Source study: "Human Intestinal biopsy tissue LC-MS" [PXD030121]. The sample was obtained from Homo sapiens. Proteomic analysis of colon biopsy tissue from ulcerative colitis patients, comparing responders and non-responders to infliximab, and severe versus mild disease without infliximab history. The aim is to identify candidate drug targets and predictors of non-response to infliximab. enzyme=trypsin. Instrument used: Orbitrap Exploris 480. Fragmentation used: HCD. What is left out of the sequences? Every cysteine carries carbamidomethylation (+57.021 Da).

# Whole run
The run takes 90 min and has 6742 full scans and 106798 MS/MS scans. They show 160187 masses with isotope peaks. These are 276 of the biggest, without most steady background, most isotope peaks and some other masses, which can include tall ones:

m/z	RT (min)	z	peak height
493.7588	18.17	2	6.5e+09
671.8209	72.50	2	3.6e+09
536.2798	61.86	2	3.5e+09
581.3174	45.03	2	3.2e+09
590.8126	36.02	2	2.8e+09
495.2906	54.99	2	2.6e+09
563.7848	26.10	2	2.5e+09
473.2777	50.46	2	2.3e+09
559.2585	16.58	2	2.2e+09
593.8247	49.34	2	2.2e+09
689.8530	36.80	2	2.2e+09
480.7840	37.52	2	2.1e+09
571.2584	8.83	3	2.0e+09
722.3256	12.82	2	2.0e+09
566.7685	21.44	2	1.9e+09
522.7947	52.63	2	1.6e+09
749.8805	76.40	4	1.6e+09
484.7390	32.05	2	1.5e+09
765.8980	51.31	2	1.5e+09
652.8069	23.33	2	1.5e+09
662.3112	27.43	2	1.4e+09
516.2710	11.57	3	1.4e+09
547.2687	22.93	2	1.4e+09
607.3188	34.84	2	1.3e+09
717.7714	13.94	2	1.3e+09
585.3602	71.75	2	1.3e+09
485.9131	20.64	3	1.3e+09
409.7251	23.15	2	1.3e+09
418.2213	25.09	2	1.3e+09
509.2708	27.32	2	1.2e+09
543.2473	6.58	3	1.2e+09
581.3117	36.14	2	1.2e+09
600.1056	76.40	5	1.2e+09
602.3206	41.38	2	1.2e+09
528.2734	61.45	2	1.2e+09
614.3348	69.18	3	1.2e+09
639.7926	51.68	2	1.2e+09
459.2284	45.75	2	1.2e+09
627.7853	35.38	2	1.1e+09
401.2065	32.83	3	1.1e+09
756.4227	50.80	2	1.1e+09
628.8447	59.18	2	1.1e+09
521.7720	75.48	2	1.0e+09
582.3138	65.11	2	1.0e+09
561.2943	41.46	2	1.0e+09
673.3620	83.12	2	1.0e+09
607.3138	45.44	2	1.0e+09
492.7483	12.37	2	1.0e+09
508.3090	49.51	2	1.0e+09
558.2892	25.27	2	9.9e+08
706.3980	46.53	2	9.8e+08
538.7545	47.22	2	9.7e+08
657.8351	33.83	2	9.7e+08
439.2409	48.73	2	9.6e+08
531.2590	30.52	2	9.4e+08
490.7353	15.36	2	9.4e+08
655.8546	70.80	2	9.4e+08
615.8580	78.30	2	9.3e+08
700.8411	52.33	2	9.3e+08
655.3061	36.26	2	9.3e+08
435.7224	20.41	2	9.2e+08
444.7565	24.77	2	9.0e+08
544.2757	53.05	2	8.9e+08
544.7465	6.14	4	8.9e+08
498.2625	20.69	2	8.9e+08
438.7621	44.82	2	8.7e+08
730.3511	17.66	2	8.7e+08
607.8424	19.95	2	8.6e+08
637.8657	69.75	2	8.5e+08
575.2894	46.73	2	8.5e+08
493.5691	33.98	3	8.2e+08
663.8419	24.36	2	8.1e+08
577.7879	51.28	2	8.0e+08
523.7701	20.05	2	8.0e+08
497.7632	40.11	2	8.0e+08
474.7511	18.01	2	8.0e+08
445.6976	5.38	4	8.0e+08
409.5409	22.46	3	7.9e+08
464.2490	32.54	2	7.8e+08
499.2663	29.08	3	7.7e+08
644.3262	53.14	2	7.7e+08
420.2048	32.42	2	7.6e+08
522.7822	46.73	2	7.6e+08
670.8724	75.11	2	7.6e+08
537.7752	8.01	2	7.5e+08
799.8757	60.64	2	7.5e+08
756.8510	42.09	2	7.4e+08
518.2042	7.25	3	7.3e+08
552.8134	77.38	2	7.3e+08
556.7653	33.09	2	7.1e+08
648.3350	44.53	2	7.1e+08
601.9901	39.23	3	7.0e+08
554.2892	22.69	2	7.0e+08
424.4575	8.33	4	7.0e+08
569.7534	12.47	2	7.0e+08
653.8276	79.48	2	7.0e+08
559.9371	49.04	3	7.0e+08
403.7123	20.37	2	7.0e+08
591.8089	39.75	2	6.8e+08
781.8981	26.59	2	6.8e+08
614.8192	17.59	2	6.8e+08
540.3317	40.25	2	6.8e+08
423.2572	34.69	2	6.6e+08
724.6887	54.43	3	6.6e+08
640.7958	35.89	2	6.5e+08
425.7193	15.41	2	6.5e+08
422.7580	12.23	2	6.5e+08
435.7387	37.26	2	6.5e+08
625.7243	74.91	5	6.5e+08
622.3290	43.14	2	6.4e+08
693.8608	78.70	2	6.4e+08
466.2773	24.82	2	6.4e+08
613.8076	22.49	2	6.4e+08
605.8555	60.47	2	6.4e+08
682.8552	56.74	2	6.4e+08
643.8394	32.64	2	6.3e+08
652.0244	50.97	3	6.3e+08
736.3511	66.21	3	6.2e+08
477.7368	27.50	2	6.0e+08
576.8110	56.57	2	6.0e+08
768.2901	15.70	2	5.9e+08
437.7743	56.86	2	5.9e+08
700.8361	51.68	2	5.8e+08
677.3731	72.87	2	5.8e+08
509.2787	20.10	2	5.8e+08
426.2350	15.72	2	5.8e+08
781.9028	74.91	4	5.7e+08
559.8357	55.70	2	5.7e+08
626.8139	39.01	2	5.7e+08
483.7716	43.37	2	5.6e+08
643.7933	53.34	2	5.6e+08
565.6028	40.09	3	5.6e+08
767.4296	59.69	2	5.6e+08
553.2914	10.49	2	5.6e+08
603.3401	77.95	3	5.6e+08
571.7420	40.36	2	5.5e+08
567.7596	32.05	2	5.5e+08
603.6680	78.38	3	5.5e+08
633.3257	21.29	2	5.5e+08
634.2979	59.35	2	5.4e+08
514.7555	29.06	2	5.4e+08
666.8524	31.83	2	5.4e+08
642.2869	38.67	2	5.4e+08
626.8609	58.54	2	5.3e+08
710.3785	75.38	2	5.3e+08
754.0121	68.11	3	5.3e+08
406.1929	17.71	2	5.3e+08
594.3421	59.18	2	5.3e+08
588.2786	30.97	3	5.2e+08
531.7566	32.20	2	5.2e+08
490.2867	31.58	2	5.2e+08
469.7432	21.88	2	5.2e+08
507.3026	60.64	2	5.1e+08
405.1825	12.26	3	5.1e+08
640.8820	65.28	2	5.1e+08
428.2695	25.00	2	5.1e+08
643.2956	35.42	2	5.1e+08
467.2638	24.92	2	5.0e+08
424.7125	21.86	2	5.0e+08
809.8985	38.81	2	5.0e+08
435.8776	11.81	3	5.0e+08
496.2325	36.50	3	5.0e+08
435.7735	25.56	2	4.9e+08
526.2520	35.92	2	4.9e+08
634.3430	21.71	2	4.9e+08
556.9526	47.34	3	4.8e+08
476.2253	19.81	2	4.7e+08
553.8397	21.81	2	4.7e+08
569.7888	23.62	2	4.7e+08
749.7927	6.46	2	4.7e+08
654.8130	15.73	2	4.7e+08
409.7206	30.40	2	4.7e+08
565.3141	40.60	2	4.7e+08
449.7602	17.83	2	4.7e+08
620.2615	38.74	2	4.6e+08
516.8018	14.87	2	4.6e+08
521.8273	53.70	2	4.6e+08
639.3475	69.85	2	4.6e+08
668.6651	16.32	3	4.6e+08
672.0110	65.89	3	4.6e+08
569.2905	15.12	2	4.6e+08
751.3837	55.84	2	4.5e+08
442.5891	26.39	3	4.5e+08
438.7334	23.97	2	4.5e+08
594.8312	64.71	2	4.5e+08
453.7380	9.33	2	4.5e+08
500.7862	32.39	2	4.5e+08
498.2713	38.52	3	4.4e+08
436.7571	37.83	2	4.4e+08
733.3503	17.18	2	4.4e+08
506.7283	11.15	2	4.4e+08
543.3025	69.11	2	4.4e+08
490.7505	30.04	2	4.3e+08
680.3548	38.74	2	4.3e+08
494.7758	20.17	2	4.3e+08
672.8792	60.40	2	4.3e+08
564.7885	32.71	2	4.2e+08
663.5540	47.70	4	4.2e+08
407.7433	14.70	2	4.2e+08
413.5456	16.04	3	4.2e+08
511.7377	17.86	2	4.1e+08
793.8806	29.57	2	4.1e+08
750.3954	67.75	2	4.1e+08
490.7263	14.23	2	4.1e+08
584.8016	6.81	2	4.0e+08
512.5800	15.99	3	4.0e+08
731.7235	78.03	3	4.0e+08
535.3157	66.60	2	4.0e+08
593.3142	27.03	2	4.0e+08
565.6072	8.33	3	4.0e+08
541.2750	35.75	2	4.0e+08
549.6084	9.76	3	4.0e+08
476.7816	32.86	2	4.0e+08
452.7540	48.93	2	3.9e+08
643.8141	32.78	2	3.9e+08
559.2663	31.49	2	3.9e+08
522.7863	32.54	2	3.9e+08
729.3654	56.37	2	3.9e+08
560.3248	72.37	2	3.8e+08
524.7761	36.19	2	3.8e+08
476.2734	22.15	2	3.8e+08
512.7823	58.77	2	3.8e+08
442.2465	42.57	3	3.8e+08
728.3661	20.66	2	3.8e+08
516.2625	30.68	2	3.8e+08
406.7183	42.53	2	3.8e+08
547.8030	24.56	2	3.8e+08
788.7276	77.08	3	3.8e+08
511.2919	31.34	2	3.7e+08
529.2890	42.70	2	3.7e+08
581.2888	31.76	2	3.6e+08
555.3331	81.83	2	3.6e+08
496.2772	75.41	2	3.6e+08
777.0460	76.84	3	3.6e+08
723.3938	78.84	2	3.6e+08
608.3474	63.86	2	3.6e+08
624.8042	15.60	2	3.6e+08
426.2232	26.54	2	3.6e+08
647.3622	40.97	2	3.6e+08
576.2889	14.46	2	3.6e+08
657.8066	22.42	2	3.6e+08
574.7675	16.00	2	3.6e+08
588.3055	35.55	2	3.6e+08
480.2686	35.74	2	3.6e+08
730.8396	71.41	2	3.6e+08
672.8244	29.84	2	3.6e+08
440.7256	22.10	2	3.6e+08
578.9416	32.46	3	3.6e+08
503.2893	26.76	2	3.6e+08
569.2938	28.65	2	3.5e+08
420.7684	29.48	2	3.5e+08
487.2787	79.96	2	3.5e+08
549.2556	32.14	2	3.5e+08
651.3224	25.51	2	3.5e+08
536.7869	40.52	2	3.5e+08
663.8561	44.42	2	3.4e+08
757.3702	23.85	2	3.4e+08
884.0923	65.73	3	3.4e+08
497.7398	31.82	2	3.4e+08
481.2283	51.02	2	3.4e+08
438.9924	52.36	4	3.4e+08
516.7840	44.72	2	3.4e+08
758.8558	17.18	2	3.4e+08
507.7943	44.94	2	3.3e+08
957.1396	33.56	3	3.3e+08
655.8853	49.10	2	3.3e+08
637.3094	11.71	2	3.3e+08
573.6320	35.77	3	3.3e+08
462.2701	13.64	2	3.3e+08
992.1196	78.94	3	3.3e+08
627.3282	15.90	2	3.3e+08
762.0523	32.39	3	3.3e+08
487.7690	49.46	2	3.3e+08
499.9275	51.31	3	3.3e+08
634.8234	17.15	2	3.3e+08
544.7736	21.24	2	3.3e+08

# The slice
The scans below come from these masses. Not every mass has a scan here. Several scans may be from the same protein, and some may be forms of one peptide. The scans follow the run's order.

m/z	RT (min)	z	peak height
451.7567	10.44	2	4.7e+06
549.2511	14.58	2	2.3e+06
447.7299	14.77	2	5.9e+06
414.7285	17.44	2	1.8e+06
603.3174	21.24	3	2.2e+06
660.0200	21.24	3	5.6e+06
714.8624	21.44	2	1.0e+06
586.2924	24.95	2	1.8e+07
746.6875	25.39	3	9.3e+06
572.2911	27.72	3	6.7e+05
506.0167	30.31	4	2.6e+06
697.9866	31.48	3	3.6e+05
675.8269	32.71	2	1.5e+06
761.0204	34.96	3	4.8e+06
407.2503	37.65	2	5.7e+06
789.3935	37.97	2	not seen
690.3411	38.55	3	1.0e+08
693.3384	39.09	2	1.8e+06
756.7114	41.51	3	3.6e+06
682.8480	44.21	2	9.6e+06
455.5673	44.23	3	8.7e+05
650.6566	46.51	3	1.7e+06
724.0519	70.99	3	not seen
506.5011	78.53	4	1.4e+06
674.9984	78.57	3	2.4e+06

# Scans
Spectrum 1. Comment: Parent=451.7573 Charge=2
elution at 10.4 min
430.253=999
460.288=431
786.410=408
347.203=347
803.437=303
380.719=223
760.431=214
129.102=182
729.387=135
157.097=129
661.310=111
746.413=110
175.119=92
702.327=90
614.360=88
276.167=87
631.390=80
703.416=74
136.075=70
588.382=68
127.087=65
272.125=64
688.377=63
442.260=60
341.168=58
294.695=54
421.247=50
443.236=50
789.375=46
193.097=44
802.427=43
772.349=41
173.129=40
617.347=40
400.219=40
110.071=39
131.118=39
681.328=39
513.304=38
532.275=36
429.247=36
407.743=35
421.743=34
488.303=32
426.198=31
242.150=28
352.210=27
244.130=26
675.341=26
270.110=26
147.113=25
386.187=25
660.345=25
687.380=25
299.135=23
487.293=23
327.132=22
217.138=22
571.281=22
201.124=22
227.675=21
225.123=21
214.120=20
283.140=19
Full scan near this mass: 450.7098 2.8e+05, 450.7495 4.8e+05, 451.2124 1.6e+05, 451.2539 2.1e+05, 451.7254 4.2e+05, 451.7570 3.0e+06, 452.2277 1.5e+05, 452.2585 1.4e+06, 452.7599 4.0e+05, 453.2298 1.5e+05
Ions assigned: {"175.119": "y1", "276.167": "y2", "347.203": "y3", "460.288": "y4", "631.390": "y5", "746.413": "y6", "803.437": "y7", "157.097": "b2", "272.125": "b3", "614.360": "y5-NH3", "729.387": "y6-NH3", "786.410": "y7-NH3", "426.198": "b4-NH3", "129.102": "a2", "244.130": "a3", "400.219": "DK[Carbamyl]I internal"}
Putative peptide: VGDK[Carbamyl]IATR
Conf.: 90%
Also possible: none in contention
Source protein: Transketolase (TKT, P29401) (or a close relative)

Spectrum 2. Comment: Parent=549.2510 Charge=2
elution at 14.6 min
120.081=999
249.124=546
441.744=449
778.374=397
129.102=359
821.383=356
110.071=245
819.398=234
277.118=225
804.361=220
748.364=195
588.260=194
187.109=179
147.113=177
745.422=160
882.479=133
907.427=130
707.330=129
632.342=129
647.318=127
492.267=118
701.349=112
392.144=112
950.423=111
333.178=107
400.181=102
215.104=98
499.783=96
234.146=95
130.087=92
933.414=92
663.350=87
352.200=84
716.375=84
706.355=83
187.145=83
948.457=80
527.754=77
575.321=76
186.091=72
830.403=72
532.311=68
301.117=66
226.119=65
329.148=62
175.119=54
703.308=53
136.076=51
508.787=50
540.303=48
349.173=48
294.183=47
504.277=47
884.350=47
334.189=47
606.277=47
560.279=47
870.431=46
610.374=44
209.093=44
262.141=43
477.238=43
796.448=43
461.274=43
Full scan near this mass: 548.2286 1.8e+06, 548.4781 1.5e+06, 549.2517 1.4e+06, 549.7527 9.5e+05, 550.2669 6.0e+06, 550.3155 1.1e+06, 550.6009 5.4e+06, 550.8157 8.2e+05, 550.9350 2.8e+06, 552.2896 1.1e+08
Ions assigned: {"147.113": "y1", "262.141": "y2", "333.178": "y3", "504.277": "y4", "575.321": "y5", "706.355": "y6", "821.383": "y7", "950.423": "y8", "277.118": "b2", "392.144": "b3", "129.102": "y1-H2O", "130.087": "y1-NH3", "804.361": "y7-NH3", "249.124": "a2", "120.081": "imm. F"}
Putative peptide: FEDMAK[Carbamyl]ADK
Conf.: 90%
Also possible: none in contention
Source protein: High mobility group protein B1 (HMGB1, P09429) (or a close relative)

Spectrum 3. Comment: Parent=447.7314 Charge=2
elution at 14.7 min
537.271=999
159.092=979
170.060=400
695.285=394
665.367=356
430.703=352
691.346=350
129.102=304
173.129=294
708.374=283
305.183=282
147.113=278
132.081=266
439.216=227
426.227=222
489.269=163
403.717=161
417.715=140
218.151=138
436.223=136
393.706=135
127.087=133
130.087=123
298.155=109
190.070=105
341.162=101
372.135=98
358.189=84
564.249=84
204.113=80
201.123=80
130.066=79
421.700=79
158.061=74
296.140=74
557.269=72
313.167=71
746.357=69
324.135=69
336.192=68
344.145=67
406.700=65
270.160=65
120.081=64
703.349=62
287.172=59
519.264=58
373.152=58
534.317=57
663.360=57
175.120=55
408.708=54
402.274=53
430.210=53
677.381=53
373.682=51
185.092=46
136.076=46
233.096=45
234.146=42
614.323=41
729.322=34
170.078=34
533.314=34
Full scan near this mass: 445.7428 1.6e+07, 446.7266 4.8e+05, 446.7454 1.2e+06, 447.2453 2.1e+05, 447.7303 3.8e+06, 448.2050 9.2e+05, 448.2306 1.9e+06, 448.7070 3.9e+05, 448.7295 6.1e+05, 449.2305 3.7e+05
Ions assigned: {"147.113": "y1", "218.151": "y2", "305.183": "y3", "436.223": "y4", "537.271": "y5", "708.374": "y6", "358.189": "b2", "129.102": "y1-H2O", "130.087": "y1-NH3", "201.123": "y2-NH3", "287.172": "y3-H2O", "519.264": "y5-H2O", "691.346": "y6-NH3", "341.162": "b2-NH3", "439.216": "precursor-NH3++", "233.096": "TM internal", "159.092": "imm. W"}
Putative peptide: WK[Carbamyl]TMSAK
Conf.: 90%
Also possible: none in contention
Source protein: High mobility group protein B1 (HMGB1, P09429) (or a close relative)

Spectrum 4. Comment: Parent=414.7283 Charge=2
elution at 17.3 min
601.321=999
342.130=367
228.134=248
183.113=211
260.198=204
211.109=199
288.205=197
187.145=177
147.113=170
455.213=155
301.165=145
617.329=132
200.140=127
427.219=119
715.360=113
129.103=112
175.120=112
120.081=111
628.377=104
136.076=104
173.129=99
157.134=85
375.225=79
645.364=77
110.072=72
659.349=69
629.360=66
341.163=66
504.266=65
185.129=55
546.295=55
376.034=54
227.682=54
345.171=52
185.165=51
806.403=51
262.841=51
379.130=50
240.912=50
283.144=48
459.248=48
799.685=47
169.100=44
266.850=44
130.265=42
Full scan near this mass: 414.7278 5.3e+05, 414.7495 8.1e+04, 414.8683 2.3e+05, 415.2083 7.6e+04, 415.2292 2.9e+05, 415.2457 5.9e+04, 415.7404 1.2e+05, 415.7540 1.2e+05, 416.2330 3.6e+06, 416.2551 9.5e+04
Ions assigned: {"147.113": "y1", "260.198": "y2", "375.225": "y3", "504.266": "y4", "601.321": "y5", "301.165": "y5++", "715.360": "y6", "228.134": "b2", "129.103": "y1-H2O", "211.109": "b2-NH3", "200.140": "a2", "342.130": "PED internal", "455.213": "PEDI internal"}
Putative peptide: LNPEDIK
Conf.: 99%
Also possible: none in contention
Source protein: ATP-citrate synthase (ACLY, P53396)

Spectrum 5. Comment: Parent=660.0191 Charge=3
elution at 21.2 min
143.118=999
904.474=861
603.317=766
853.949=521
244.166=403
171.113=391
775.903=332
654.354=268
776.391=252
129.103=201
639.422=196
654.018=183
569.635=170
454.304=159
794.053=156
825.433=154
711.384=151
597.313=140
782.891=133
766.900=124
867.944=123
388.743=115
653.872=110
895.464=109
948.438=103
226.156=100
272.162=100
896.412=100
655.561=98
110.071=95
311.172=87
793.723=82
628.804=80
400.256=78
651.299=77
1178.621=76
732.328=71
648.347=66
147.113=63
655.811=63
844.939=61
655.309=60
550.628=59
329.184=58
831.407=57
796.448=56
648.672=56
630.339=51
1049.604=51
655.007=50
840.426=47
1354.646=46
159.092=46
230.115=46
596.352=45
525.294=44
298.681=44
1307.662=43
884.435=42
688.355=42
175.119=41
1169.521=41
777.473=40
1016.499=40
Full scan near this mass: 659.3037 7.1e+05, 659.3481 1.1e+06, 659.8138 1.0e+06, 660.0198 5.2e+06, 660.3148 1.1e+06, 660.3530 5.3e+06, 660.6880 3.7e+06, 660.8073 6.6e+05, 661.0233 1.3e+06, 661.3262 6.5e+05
Ions assigned: {"147.113": "y1", "244.166": "y2", "454.304": "y4", "639.422": "y6", "388.743": "y7++", "1049.604": "y9", "525.294": "y9++", "1178.621": "y10", "653.872": "y11++", "711.384": "y12++", "775.903": "y13++", "825.433": "y14++", "853.949": "y15++", "569.635": "y15+++", "904.474": "y16++", "603.317": "y16+++", "171.113": "b2", "272.162": "b3", "329.184": "b4", "1016.499": "b10", "867.944": "b16++", "129.103": "y1-H2O", "226.156": "y2-H2O", "766.900": "y13-H2O++", "844.939": "y15-H2O++", "895.464": "y16-H2O++", "311.172": "b4-H2O", "143.118": "a2", "654.018": "precursor-H2O+++", "654.354": "precursor-NH3+++", "110.071": "imm. H", "159.092": "imm. W"}
Putative peptide: GITGVEDKESWHGKPLPK
Conf.: 99%
Also possible: none in contention
Source protein: Transketolase (TKT, P29401)

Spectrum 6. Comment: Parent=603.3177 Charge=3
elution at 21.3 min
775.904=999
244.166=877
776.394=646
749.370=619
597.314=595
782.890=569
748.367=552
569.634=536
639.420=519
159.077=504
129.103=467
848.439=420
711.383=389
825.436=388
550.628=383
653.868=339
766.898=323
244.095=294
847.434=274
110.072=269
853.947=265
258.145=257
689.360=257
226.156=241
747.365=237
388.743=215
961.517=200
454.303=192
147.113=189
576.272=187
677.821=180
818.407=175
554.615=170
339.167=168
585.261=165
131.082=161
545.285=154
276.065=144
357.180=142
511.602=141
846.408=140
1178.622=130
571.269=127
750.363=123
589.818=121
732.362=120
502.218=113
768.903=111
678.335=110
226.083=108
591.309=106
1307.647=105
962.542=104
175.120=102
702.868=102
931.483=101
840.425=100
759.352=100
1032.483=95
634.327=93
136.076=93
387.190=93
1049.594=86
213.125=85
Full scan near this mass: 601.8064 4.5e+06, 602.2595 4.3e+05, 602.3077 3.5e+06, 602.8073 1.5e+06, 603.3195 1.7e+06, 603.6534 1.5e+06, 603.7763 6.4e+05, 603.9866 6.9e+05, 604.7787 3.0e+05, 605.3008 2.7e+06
Relative to scan 5, the neutral mass is about 170.10 Da lighter. The two peak together, so the shorter may have broken off the longer in the ion source. The peaks in common include scan 5's y9, y10, y11++, y12++, y13++, y14++, y15++ and y15+++. Shifted by that mass, divided by the ion's charge: that scan's b4 to 159.077 (b2 here), b16++ to 782.890 (b14++ here).
Ions assigned: {"147.113": "y1", "244.166": "y2", "454.303": "y4", "639.420": "y6", "388.743": "y7++", "1049.594": "y9", "1178.622": "y10", "589.818": "y10++", "653.868": "y11++", "711.383": "y12++", "775.904": "y13++", "825.436": "y14++", "550.628": "y14+++", "853.947": "y15++", "569.634": "y15+++", "159.077": "b2", "258.145": "b3", "387.190": "b4", "502.218": "b5", "759.352": "b7", "585.261": "b10++", "677.821": "b12++", "782.890": "b14++", "129.103": "y1-H2O", "226.156": "y2-H2O", "702.868": "y12-NH3++", "766.898": "y13-H2O++", "131.082": "a2", "597.314": "precursor-H2O+++", "110.072": "imm. H"}
Putative peptide: TGVEDKESWHGKPLPK
Conf.: 99%
Also possible: none in contention
Source protein: Transketolase (TKT, P29401)

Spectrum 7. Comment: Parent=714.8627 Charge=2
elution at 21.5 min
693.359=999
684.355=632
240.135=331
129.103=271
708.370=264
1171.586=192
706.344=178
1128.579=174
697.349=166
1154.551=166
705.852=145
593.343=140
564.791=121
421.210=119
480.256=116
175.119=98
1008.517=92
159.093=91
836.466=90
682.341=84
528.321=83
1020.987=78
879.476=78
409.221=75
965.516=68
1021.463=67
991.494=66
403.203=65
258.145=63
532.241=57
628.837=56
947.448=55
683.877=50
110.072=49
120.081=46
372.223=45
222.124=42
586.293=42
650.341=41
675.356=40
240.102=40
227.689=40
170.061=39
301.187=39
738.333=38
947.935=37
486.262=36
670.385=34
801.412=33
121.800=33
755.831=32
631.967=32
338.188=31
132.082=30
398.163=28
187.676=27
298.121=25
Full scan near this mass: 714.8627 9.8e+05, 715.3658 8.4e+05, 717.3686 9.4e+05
Ions assigned: {"175.119": "y1", "338.188": "y2", "409.221": "y3", "480.256": "y4", "593.343": "y5", "708.370": "y6", "879.476": "y7", "1008.517": "y8", "1171.586": "y9", "586.293": "y9++", "650.341": "y10++", "258.145": "b2", "421.210": "b3", "991.494": "y8-NH3", "1154.551": "y9-NH3", "240.135": "b2-H2O", "403.203": "b3-H2O", "532.241": "b4-H2O", "705.852": "precursor-H2O++", "706.344": "precursor-NH3++"}
Putative peptide: EKYEK[Carbamyl]DIAAYR
Conf.: 90%
Also possible: none in contention
Source protein: High mobility group protein B1 (HMGB1, P09429) (or a close relative)

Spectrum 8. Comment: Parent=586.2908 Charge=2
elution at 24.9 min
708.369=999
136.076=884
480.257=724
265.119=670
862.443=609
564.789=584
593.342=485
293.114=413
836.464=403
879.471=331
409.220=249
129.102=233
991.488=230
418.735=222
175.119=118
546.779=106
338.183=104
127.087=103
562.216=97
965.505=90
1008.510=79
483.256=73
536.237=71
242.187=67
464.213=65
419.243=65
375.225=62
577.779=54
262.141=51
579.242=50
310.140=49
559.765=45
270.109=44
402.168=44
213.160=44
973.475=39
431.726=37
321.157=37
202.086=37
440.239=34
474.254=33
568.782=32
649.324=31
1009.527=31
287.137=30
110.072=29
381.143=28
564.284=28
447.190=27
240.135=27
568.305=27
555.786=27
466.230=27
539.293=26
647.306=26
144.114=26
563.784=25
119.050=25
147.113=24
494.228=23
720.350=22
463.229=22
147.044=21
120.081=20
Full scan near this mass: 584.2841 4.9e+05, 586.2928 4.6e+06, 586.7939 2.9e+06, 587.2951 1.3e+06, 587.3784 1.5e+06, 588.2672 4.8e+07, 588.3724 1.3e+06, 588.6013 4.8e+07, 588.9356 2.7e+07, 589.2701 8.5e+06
Compared with scan 7, the neutral mass is about 257.14 Da lighter. The peaks in common include scan 7's y1, y2, y3, y4, y5, y6, y7 and y8.
Ions assigned: {"175.119": "y1", "338.183": "y2", "409.220": "y3", "480.257": "y4", "593.342": "y5", "708.369": "y6", "879.471": "y7", "440.239": "y7++", "1008.510": "y8", "293.114": "b2", "464.213": "b3", "579.242": "b4", "321.157": "y2-NH3", "463.229": "y4-NH3", "862.443": "y7-NH3", "431.726": "y7-NH3++", "991.488": "y8-NH3", "447.190": "b3-NH3", "562.216": "b4-NH3", "265.119": "a2", "577.779": "precursor-NH3++", "287.137": "K[Carbamyl]D internal", "136.076": "imm. Y"}
Putative peptide: YEK[Carbamyl]DIAAYR
Conf.: 90%
Also possible: none in contention
Source protein: High mobility group protein B1 (HMGB1, P09429) (or a close relative)

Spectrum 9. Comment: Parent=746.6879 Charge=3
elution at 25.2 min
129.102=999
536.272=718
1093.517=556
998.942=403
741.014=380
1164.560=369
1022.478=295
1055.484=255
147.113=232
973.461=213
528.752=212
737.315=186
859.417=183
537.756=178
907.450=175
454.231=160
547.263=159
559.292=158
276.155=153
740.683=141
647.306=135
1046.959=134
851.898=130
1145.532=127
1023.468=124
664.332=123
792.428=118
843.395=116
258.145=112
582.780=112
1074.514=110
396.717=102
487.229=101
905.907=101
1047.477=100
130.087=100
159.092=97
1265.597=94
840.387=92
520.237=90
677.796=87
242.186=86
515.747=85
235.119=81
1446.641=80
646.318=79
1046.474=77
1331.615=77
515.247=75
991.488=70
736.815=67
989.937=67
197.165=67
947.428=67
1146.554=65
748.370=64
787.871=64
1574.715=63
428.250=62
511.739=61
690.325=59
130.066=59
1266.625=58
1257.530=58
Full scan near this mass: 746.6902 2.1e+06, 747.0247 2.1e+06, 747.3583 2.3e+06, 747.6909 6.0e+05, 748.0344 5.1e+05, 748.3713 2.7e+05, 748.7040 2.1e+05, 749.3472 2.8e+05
Ions assigned: {"147.113": "y1", "276.155": "y2", "536.272": "y4", "664.332": "y5", "792.428": "y6", "396.717": "y6++", "907.450": "y7", "454.231": "y7++", "1022.478": "y8", "511.739": "y8++", "1093.517": "y9", "547.263": "y9++", "1164.560": "y10", "582.780": "y10++", "1265.597": "y11", "690.325": "y12++", "840.387": "y14++", "905.907": "y15++", "998.942": "y17++", "1055.484": "y18++", "242.186": "b2", "428.250": "b4", "559.292": "b5", "859.417": "b7", "973.461": "b8", "487.229": "b8++", "1074.514": "b9", "537.756": "b9++", "1145.532": "b10", "1331.615": "b12", "1446.641": "b13", "1574.715": "b14", "787.871": "b14++", "851.898": "b15++", "1046.474": "b18++", "129.102": "y1-H2O", "130.087": "y1-NH3", "258.145": "y2-H2O", "130.066": "y2-NH3++", "646.318": "y5-H2O", "647.306": "y5-NH3", "1146.554": "y10-H2O", "989.937": "y17-H2O++", "1046.959": "y18-NH3++", "528.752": "b9-H2O++", "843.395": "b15-NH3++", "740.683": "precursor-H2O+++", "741.014": "precursor-NH3+++", "159.092": "imm. W"}
Putative peptide: KLGEMWNNTAADDKQPYEK
Conf.: 99%
Also possible: none in contention
Source protein: High mobility group protein B1 (HMGB1, P09429)

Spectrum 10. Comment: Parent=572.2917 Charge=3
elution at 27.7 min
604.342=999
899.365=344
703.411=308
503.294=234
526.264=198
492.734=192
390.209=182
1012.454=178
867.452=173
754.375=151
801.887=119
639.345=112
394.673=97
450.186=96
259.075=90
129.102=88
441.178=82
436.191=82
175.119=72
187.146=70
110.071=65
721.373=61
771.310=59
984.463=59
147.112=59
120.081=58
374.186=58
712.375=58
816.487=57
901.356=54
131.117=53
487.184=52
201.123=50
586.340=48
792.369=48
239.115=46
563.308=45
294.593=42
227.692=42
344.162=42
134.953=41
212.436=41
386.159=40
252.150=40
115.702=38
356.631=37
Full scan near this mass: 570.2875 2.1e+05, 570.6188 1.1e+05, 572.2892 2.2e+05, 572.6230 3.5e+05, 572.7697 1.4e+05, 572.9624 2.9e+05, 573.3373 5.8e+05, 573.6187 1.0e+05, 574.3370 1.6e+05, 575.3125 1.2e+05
Ions assigned: {"175.119": "y1", "390.209": "y3", "503.294": "y4", "252.150": "y4++", "604.342": "y5", "703.411": "y6", "816.487": "y7", "721.373": "y13++", "771.310": "b7", "386.159": "b7++", "899.365": "b8", "450.186": "b8++", "1012.454": "b9", "712.375": "y13-H2O++", "441.178": "b8-H2O++", "984.463": "a9", "201.123": "VT internal", "110.071": "imm. H"}
Putative peptide: LCTDHGSQLVTITNR
Conf.: 99%
Also possible: none in contention
Source protein: C-type mannose receptor 2 (MRC2, Q9UBG0)

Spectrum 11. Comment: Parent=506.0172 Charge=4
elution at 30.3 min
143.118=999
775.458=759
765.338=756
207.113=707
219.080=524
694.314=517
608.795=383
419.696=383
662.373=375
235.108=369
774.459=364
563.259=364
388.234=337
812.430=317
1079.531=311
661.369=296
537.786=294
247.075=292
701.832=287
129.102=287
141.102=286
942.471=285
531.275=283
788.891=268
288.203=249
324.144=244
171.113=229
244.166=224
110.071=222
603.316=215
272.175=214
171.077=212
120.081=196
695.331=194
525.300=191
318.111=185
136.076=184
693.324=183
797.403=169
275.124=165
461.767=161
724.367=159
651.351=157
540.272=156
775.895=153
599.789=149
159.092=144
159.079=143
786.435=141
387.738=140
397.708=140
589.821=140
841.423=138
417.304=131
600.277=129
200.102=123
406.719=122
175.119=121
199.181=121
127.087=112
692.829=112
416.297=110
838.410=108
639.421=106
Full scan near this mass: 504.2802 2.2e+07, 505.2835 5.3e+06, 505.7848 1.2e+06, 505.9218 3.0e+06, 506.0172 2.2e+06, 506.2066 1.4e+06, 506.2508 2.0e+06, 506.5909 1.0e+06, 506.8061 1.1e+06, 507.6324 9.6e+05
Ions assigned: {"244.166": "y2", "639.421": "y6", "525.300": "y9++", "589.821": "y10++", "797.403": "y13++", "171.113": "b2", "129.102": "y1-H2O", "724.367": "y12-NH3++", "788.891": "y13-NH3++", "143.118": "a2", "110.071": "imm. H", "159.092": "imm. W"}
Putative peptide: GITGVEDK[Carbamyl]ESWHGKPLPK
Conf.: 40%
Also possible: something unlisted, 60%
Source protein: Transketolase (TKT, P29401), if the peptide is right

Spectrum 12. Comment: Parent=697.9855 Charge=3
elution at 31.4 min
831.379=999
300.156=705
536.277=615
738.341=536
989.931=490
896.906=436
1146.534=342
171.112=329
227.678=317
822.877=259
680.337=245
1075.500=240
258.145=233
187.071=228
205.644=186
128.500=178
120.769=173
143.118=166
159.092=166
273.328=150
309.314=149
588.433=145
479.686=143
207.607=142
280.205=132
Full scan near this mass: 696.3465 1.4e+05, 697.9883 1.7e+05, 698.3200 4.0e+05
Ions assigned: {"536.277": "y4", "1075.500": "y9", "1146.534": "y10", "738.341": "y13++", "831.379": "y14++", "896.906": "y15++", "989.931": "y17++", "171.112": "b2", "300.156": "b3", "258.145": "y2-H2O", "822.877": "y14-NH3++", "143.118": "a2", "187.071": "GE internal", "159.092": "imm. W"}
Putative peptide: LGEMWNNTAAD[Dehydrated]DKQPYEK
Conf.: 20%
Also possible: LGEMWNNTAADD[Dehydrated]KQPYEK, 20%; something unlisted, 60%
These differ only in where the modification sits.
Source protein: High mobility group protein B1 (HMGB1, P09429), if the peptide is right

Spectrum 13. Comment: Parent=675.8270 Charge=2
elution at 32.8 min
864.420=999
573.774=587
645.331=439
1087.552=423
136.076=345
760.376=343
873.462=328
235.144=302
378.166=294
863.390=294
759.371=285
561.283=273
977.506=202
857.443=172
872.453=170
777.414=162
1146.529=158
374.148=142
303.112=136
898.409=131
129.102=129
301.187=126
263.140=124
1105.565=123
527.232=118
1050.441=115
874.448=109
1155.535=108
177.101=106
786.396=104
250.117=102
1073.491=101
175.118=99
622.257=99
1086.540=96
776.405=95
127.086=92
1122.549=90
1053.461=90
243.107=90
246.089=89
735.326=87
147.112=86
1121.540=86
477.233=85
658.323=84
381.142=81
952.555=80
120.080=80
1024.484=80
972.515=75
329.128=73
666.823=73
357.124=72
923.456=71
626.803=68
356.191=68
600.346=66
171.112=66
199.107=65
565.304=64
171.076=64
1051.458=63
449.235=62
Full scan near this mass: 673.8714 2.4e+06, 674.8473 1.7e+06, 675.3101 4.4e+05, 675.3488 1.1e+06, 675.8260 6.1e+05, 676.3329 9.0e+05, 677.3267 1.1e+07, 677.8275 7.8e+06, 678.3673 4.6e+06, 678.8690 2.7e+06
Ions assigned: {"175.118": "y1", "565.304": "y5", "864.420": "y8", "977.506": "y9", "1105.565": "y11", "246.089": "b2", "303.112": "b3", "374.148": "b4", "1087.552": "y11-H2O", "357.124": "b4-NH3", "666.823": "precursor-H2O++", "243.107": "NGA internal", "356.191": "NGAL internal", "136.076": "imm. Y"}
Putative peptide: MNGALPSDAVGYR
Conf.: 99%
Also possible: none in contention
Source protein: Sodium-coupled neutral amino acid transporter 5 (SLC38A5, Q8WUX1)
Likely also present: YVDVLNPSGTQR (2+), giving b2 263.140, b3 378.166, b4 477.233, y6 645.331, y7 759.371, y8 872.453

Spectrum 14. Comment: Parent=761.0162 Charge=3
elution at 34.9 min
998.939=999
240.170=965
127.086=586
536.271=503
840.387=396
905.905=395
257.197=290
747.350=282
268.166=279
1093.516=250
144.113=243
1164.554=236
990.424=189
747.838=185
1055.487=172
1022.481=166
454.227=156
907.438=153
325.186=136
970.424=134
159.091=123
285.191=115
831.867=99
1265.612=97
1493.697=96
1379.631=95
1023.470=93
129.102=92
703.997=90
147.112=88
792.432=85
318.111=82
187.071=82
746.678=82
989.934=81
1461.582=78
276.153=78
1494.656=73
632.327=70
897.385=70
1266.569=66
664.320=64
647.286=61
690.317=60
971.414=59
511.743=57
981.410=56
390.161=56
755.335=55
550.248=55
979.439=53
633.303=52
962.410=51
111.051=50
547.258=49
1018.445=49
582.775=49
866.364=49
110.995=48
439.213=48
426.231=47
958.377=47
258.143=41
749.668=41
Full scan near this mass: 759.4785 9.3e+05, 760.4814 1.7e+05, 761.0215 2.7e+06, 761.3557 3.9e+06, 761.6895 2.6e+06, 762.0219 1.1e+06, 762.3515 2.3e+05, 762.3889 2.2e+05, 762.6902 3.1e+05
Compared with scan 9, the neutral mass is about 42.98 Da heavier. Recurring here: that scan's y10, y10++, y11, y12++, y14++, y15++, y17++ and y18++.
Ions assigned: {"147.112": "y1", "276.153": "y2", "439.213": "y3", "536.271": "y4", "664.320": "y5", "792.432": "y6", "907.438": "y7", "454.227": "y7++", "1022.481": "y8", "511.743": "y8++", "1093.516": "y9", "547.258": "y9++", "1164.554": "y10", "582.775": "y10++", "1265.612": "y11", "633.303": "y11++", "1379.631": "y12", "690.317": "y12++", "1493.697": "y13", "747.350": "y13++", "840.387": "y14++", "905.905": "y15++", "970.424": "y16++", "647.286": "y16+++", "998.939": "y17++", "1055.487": "y18++", "285.191": "b2", "129.102": "y1-H2O", "258.143": "y2-H2O", "831.867": "y14-NH3++", "897.385": "y15-NH3++", "989.934": "y17-H2O++", "990.424": "y17-NH3++", "268.166": "b2-NH3", "325.186": "b3-NH3", "550.248": "b9-H2O++", "144.113": "a1", "257.197": "a2", "755.335": "precursor-NH3+++", "187.071": "GE internal", "318.111": "GEM internal", "159.091": "imm. W"}
Putative peptide: K[Carbamyl]LGEMWNNTAADDKQPYEK
Conf.: 90%
Also possible: none in contention
Source protein: High mobility group protein B1 (HMGB1, P09429)

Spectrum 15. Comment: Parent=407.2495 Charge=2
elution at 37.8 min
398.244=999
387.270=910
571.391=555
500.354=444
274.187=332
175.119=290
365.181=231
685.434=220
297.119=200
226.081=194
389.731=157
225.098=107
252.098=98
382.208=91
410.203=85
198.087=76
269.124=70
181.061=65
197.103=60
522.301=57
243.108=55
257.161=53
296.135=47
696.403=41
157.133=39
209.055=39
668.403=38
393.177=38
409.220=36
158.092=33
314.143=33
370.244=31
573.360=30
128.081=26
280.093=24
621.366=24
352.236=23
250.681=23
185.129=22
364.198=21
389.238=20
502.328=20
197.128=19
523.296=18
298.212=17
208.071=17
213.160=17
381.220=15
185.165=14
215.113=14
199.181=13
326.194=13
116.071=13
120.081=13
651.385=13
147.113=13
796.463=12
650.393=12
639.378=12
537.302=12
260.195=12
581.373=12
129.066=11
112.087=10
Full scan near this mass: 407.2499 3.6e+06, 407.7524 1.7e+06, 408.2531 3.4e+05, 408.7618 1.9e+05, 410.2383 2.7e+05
Ions assigned: none made
Putative peptide: unidentified

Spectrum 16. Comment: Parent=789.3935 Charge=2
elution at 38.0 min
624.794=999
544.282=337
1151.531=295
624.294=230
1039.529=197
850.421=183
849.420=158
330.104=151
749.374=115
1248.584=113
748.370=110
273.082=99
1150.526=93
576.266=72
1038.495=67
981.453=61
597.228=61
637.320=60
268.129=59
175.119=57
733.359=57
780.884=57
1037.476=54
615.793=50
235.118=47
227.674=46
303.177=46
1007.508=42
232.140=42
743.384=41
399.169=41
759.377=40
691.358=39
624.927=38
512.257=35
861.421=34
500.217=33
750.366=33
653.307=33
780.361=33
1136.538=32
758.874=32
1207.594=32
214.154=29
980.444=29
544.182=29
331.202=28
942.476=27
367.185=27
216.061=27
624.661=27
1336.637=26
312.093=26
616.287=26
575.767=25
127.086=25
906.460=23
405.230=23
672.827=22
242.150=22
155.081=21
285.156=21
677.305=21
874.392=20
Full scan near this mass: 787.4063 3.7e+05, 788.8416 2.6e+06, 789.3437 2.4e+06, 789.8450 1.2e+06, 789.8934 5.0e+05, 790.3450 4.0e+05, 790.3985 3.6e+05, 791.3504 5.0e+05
Ions assigned: {"175.119": "y1", "405.230": "y3", "906.460": "y7", "1007.508": "y8", "1136.538": "y9", "1207.594": "y10", "1336.637": "y11", "242.150": "b2", "214.154": "a2", "780.884": "precursor-NH3++"}
Putative peptide: QLEAETGCK[Carbamyl]IMVR
Conf.: 35%
Also possible: something unlisted, 65%
Source protein: KH domain-containing RNA-binding protein QKI (QKI, Q96PU8), if the peptide is right

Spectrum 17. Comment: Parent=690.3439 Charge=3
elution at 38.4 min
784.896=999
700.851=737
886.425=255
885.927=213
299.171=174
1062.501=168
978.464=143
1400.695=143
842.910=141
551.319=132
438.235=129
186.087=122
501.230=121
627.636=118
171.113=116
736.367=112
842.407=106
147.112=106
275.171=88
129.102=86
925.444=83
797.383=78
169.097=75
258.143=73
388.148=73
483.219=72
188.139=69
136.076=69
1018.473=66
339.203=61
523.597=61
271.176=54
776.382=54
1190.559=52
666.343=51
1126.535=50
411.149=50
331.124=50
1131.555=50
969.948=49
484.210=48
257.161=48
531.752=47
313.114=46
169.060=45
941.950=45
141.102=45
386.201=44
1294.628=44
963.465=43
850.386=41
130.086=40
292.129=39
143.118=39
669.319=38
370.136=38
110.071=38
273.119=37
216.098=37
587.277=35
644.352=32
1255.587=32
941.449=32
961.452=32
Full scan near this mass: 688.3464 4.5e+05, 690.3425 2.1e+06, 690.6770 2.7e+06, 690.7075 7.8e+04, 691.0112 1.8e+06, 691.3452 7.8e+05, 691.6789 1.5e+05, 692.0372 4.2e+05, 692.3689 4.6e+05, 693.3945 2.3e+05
Ions assigned: {"147.112": "y1", "275.171": "y2", "438.235": "y3", "551.319": "y4", "666.343": "y5", "797.383": "y6", "925.444": "y7", "1062.501": "y8", "531.752": "y8++", "1190.559": "y9", "1400.695": "y11", "700.851": "y11++", "736.367": "y12++", "784.896": "y13++", "842.407": "y14++", "885.927": "y15++", "978.464": "y17++", "171.113": "b2", "299.171": "b3", "386.201": "b4", "501.230": "b5", "669.319": "b7", "129.102": "y1-H2O", "130.086": "y1-NH3", "257.161": "y2-H2O", "258.143": "y2-NH3", "776.382": "y13-NH3++", "941.449": "y16-NH3++", "969.948": "y17-NH3++", "483.219": "b5-H2O", "143.118": "a2", "271.176": "a3", "141.102": "PA-CO internal", "169.097": "PA internal", "186.087": "GQ internal", "216.098": "QS internal", "273.119": "GQS internal", "292.129": "YQ internal", "313.114": "QSD-H2O internal", "331.124": "QSD internal", "339.203": "PLQ internal", "388.148": "GQSD internal", "644.352": "PAPLQH internal", "110.071": "imm. H", "136.076": "imm. Y", "842.910": "y14++ isotope", "886.425": "y15++ isotope", "941.950": "y16-NH3++ isotope"}
Putative peptide: LGQSDPAPLQHQMDIYQK
Conf.: 99%
Also possible: none in contention
Source protein: Transketolase (TKT, P29401)

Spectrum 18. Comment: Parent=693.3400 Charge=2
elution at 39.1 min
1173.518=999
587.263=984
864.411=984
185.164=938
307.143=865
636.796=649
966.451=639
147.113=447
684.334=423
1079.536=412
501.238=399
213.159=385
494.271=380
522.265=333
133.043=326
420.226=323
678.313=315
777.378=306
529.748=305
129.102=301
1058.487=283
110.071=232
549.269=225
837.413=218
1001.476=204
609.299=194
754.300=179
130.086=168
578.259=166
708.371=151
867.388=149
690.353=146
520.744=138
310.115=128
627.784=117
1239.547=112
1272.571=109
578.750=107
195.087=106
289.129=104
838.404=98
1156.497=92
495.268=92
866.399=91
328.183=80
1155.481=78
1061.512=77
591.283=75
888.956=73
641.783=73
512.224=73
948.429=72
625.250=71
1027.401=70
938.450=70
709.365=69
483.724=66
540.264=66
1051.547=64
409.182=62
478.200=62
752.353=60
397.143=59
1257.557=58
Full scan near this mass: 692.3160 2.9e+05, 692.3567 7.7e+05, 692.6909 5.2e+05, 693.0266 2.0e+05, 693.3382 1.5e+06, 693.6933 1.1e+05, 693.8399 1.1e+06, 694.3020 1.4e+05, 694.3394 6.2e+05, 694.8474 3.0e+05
Ions assigned: {"147.113": "y1", "307.143": "y2", "420.226": "y3", "549.269": "y4", "678.313": "y5", "777.378": "y6", "864.411": "y7", "1001.476": "y8", "501.238": "y8++", "1058.487": "y9", "529.748": "y9++", "1173.518": "y10", "587.263": "y10++", "1272.571": "y11", "636.796": "y11++", "213.159": "b2", "328.183": "b3", "522.265": "b5", "609.299": "b6", "708.371": "b7", "837.413": "b8", "966.451": "b9", "483.724": "b9++", "1079.536": "b10", "540.264": "b10++", "129.102": "y1-H2O", "130.086": "y1-NH3", "289.129": "y2-H2O", "520.744": "y9-H2O++", "1156.497": "y10-NH3", "578.259": "y10-H2O++", "578.750": "y10-NH3++", "627.784": "y11-H2O++", "591.283": "b6-H2O", "690.353": "b7-H2O", "948.429": "b9-H2O", "1061.512": "b10-H2O", "185.164": "a2", "494.271": "a5", "938.450": "a9", "684.334": "precursor-H2O++", "195.087": "GH internal", "310.115": "DGH internal", "397.143": "DGHS internal", "409.182": "VDGH internal", "110.071": "imm. H", "133.043": "imm. C(cam)"}
Putative peptide: IVDGHSVEELCK
Conf.: 99%
Also possible: none in contention
Source protein: Transketolase (TKT, P29401)

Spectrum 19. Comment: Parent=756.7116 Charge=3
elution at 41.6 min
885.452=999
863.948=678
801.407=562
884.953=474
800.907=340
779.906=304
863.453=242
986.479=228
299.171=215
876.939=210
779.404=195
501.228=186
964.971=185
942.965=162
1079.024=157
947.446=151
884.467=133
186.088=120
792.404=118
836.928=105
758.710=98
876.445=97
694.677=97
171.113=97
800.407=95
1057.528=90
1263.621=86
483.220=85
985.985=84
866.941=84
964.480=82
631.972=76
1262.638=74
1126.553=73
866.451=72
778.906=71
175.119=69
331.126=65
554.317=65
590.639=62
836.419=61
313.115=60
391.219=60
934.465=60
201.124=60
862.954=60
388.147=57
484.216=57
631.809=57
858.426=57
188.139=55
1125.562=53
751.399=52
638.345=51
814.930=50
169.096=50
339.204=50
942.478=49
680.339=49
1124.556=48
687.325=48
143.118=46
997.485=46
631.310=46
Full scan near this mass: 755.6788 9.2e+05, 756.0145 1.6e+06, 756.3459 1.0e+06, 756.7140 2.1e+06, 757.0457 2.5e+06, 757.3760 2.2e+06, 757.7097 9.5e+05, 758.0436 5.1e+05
Ions assigned: {"175.119": "y1", "1124.556": "y8", "631.310": "y9++", "800.407": "y12++", "171.113": "b2", "299.171": "b3", "501.228": "b5", "483.220": "b5-H2O", "143.118": "a2", "631.809": "y9++ isotope", "1125.562": "y8 isotope"}
Putative peptide: LGQSDPAPLQHQMDIYQK[Carbamyl]R
Conf.: 25%
Also possible: something unlisted, 75%
Source protein: Transketolase (TKT, P29401), if the peptide is right

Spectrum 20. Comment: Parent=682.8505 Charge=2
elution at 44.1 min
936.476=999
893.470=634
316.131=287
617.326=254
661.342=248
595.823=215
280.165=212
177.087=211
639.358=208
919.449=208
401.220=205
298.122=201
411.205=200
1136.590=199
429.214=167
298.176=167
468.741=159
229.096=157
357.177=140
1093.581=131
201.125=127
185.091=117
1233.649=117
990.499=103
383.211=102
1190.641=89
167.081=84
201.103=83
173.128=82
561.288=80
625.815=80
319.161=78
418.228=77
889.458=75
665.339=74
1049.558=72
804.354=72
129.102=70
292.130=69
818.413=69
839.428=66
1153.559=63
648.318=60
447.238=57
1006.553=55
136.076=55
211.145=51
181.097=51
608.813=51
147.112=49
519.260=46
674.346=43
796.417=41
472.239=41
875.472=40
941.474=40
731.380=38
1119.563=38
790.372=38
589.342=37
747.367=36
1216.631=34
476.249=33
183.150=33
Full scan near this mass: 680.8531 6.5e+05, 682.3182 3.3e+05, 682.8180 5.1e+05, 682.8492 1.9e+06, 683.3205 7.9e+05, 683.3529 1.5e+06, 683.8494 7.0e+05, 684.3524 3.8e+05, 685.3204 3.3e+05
Ions assigned: {"147.112": "y1", "319.161": "y3", "418.228": "y4", "839.428": "y7", "936.476": "y8", "468.741": "y8++", "1049.558": "y9", "1136.590": "y10", "1233.649": "y11", "617.326": "y11++", "229.096": "b2", "316.131": "b3", "429.214": "b4", "129.102": "y1-H2O", "919.449": "y8-NH3", "1119.563": "y10-NH3", "608.813": "y11-NH3++", "298.122": "b3-H2O", "411.205": "b4-H2O", "201.103": "a2", "401.220": "a4", "167.081": "PS-H2O internal", "173.128": "SL-CO internal", "183.150": "LP-CO internal", "185.091": "PS internal", "201.125": "SL internal", "211.145": "LP internal", "280.165": "PSL-H2O internal", "298.176": "PSL internal", "136.076": "imm. Y"}
Putative peptide: MPSLPSYK[Carbamyl]VGDK
Conf.: 85%
Also possible: something unlisted, 15%
Source protein: Transketolase (TKT, P29401)

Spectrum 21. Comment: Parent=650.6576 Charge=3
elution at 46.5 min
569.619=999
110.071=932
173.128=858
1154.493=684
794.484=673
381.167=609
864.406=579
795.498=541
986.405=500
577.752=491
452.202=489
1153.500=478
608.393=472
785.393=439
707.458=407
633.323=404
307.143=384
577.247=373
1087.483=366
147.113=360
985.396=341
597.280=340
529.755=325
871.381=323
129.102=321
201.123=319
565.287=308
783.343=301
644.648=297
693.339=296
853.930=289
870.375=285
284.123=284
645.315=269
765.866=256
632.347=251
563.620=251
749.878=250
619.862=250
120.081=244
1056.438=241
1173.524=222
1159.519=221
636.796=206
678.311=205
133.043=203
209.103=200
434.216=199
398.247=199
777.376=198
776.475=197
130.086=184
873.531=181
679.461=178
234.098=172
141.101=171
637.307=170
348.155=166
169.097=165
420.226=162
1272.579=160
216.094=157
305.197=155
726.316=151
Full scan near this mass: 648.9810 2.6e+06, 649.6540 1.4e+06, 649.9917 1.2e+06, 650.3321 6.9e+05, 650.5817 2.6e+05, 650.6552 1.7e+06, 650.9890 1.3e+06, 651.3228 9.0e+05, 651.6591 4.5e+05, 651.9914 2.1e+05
Compared with scan 18, this peptide measures about 564.29 Da heavier. The peaks in common include that scan's y3, y5, y6, y7, y9++, y10, y11 and y11++. Moved by the same mass, divided by the ion's charge: scan 18's b9++ to 765.866 (b14++ here).
Ions assigned: {"147.113": "y1", "307.143": "y2", "420.226": "y3", "678.311": "y5", "777.376": "y6", "864.406": "y7", "529.755": "y9++", "1173.524": "y10", "1272.579": "y11", "636.796": "y11++", "693.339": "y12++", "749.878": "y13++", "785.393": "y14++", "853.930": "y15++", "569.619": "y15+++", "381.167": "b3", "452.202": "b4", "565.287": "b5", "765.866": "b14++", "129.102": "y1-H2O", "130.086": "y1-NH3", "644.648": "precursor-H2O+++", "110.071": "imm. H", "133.043": "imm. C(cam)"}
Putative peptide: GWHAIIVDGHSVEELCK
Conf.: 99%
Also possible: none in contention
Source protein: Transketolase (TKT, P29401)

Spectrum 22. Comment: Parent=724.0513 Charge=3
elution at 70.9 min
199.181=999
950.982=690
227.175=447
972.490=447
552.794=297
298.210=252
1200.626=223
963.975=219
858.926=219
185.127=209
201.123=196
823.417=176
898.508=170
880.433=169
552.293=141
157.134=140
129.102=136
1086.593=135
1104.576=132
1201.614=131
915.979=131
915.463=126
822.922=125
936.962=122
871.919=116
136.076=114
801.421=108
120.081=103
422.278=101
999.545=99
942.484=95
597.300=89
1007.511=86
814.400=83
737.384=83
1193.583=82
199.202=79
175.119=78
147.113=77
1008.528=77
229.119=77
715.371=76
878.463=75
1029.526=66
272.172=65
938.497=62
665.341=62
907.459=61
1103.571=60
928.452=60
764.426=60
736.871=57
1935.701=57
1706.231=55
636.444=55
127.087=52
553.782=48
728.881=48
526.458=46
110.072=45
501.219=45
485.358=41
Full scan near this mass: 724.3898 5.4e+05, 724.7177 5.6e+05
Ions assigned: {"147.113": "y1", "422.278": "y3", "898.508": "y7", "999.545": "y8", "1086.593": "y9", "1200.626": "y10", "822.922": "y14++", "880.433": "y15++", "936.962": "y16++", "972.490": "y17++", "227.175": "b2", "298.210": "b3", "129.102": "y1-H2O", "814.400": "y14-NH3++", "871.919": "y15-NH3++", "928.452": "y16-NH3++", "963.975": "y17-NH3++", "199.181": "a2", "157.134": "IA-CO internal", "185.127": "IA internal", "201.123": "LD-CO internal", "229.119": "LD internal", "120.081": "imm. F", "823.417": "y14++ isotope"}
Putative peptide: IIALDGDTK[Carbamyl]NSTFSEIFKK
Conf.: 75%
Also possible: something unlisted, 25%
Source protein: Transketolase (TKT, P29401), if the peptide is right

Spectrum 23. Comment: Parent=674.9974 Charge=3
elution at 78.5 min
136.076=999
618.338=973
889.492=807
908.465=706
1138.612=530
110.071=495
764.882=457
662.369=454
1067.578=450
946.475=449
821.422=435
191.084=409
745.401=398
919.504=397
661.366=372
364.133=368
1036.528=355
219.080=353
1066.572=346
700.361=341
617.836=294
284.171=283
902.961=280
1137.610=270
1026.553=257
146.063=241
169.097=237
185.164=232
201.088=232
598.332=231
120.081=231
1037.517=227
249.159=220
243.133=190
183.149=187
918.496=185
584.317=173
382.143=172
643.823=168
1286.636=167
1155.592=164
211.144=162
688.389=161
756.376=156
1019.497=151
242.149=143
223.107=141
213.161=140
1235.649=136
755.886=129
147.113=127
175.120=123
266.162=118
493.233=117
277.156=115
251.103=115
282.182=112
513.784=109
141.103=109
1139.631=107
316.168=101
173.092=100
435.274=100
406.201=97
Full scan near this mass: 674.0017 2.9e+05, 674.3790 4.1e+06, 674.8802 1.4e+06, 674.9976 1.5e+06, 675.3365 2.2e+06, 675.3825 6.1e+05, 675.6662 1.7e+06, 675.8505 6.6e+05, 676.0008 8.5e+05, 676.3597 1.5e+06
Ions assigned: {"147.113": "y1", "284.171": "y2", "889.492": "y7", "1026.553": "y8", "513.784": "y8++", "1155.592": "y9", "1286.636": "y10", "643.823": "y10++", "700.361": "y11++", "764.882": "y12++", "821.422": "y13++", "902.961": "y14++", "946.475": "y15++", "219.080": "b2", "382.143": "b3", "266.162": "y2-H2O", "755.886": "y12-H2O++", "756.376": "y12-NH3++", "364.133": "b3-H2O", "191.084": "a2", "223.107": "SY-CO internal", "243.133": "LE internal", "249.159": "YL-CO internal", "251.103": "SY internal", "277.156": "YL internal", "110.071": "imm. H", "120.081": "imm. F", "136.076": "imm. Y"}
Putative peptide: MSYLELMEHPFFTLHK
Conf.: 99%
Also possible: none in contention
Source protein: Dual specificity mitogen-activated protein kinase kinase 3 (MAP2K3, P46734)

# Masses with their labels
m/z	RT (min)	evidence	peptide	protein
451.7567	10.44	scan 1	VGDK[Carbamyl]IATR	TKT (or a close relative)
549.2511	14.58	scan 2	FEDMAK[Carbamyl]ADK	HMGB1 (or a close relative)
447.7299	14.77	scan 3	WK[Carbamyl]TMSAK	HMGB1 (or a close relative)
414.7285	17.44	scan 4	LNPEDIK	ACLY
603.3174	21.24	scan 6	TGVEDKESWHGKPLPK	TKT
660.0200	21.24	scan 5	GITGVEDKESWHGKPLPK	TKT
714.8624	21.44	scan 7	EKYEK[Carbamyl]DIAAYR	HMGB1 (or a close relative)
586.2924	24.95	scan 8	YEK[Carbamyl]DIAAYR	HMGB1 (or a close relative)
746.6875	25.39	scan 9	KLGEMWNNTAADDKQPYEK	HMGB1
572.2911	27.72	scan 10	LCTDHGSQLVTITNR	MRC2
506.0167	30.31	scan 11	GITGVEDK[Carbamyl]ESWHGKPLPK (only a guess)	TKT, if the peptide is right
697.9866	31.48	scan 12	LGEMWNNTAAD[Dehydrated]DKQPYEK (only a guess)	HMGB1, if the peptide is right
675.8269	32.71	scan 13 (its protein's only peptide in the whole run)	MNGALPSDAVGYR	SLC38A5 (rests on one peptide)
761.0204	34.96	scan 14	K[Carbamyl]LGEMWNNTAADDKQPYEK	HMGB1
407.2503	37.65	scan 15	no label	-
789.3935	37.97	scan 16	QLEAETGCK[Carbamyl]IMVR (only a guess)	QKI, if the peptide is right
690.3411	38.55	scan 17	LGQSDPAPLQHQMDIYQK	TKT
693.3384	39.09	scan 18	IVDGHSVEELCK	TKT
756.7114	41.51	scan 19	LGQSDPAPLQHQMDIYQK[Carbamyl]R (only a guess)	TKT, if the peptide is right
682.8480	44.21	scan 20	MPSLPSYK[Carbamyl]VGDK	TKT
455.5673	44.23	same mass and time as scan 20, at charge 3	MPSLPSYK[Carbamyl]VGDK	TKT
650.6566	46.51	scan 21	GWHAIIVDGHSVEELCK	TKT
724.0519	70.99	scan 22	IIALDGDTK[Carbamyl]NSTFSEIFKK (uncertain)	TKT, if the peptide is right
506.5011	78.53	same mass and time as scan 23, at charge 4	MSYLELMEHPFFTLHK	MAP2K3
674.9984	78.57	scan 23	MSYLELMEHPFFTLHK	MAP2K3

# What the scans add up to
- Scans 1, 5, 6, 17, 18, 20 and 21: 7 peptides of Transketolase (TKT, P29401). These scans cover residues 187-204, 210-226, 247-264 and 303-318 of its 623 residues. 1 of the peptides could also come from a close relative. Scans 11, 19 and 22 may belong here too.
- Scans 2, 3, 7, 8, 9 and 14: 5 peptides of High mobility group protein B1 (HMGB1, P09429). These scans cover residues 49-55, 60-68, 128-146 and 153-163 of its 215 residues. 4 of the peptides could also come from a close relative. Scan 12 may belong here too.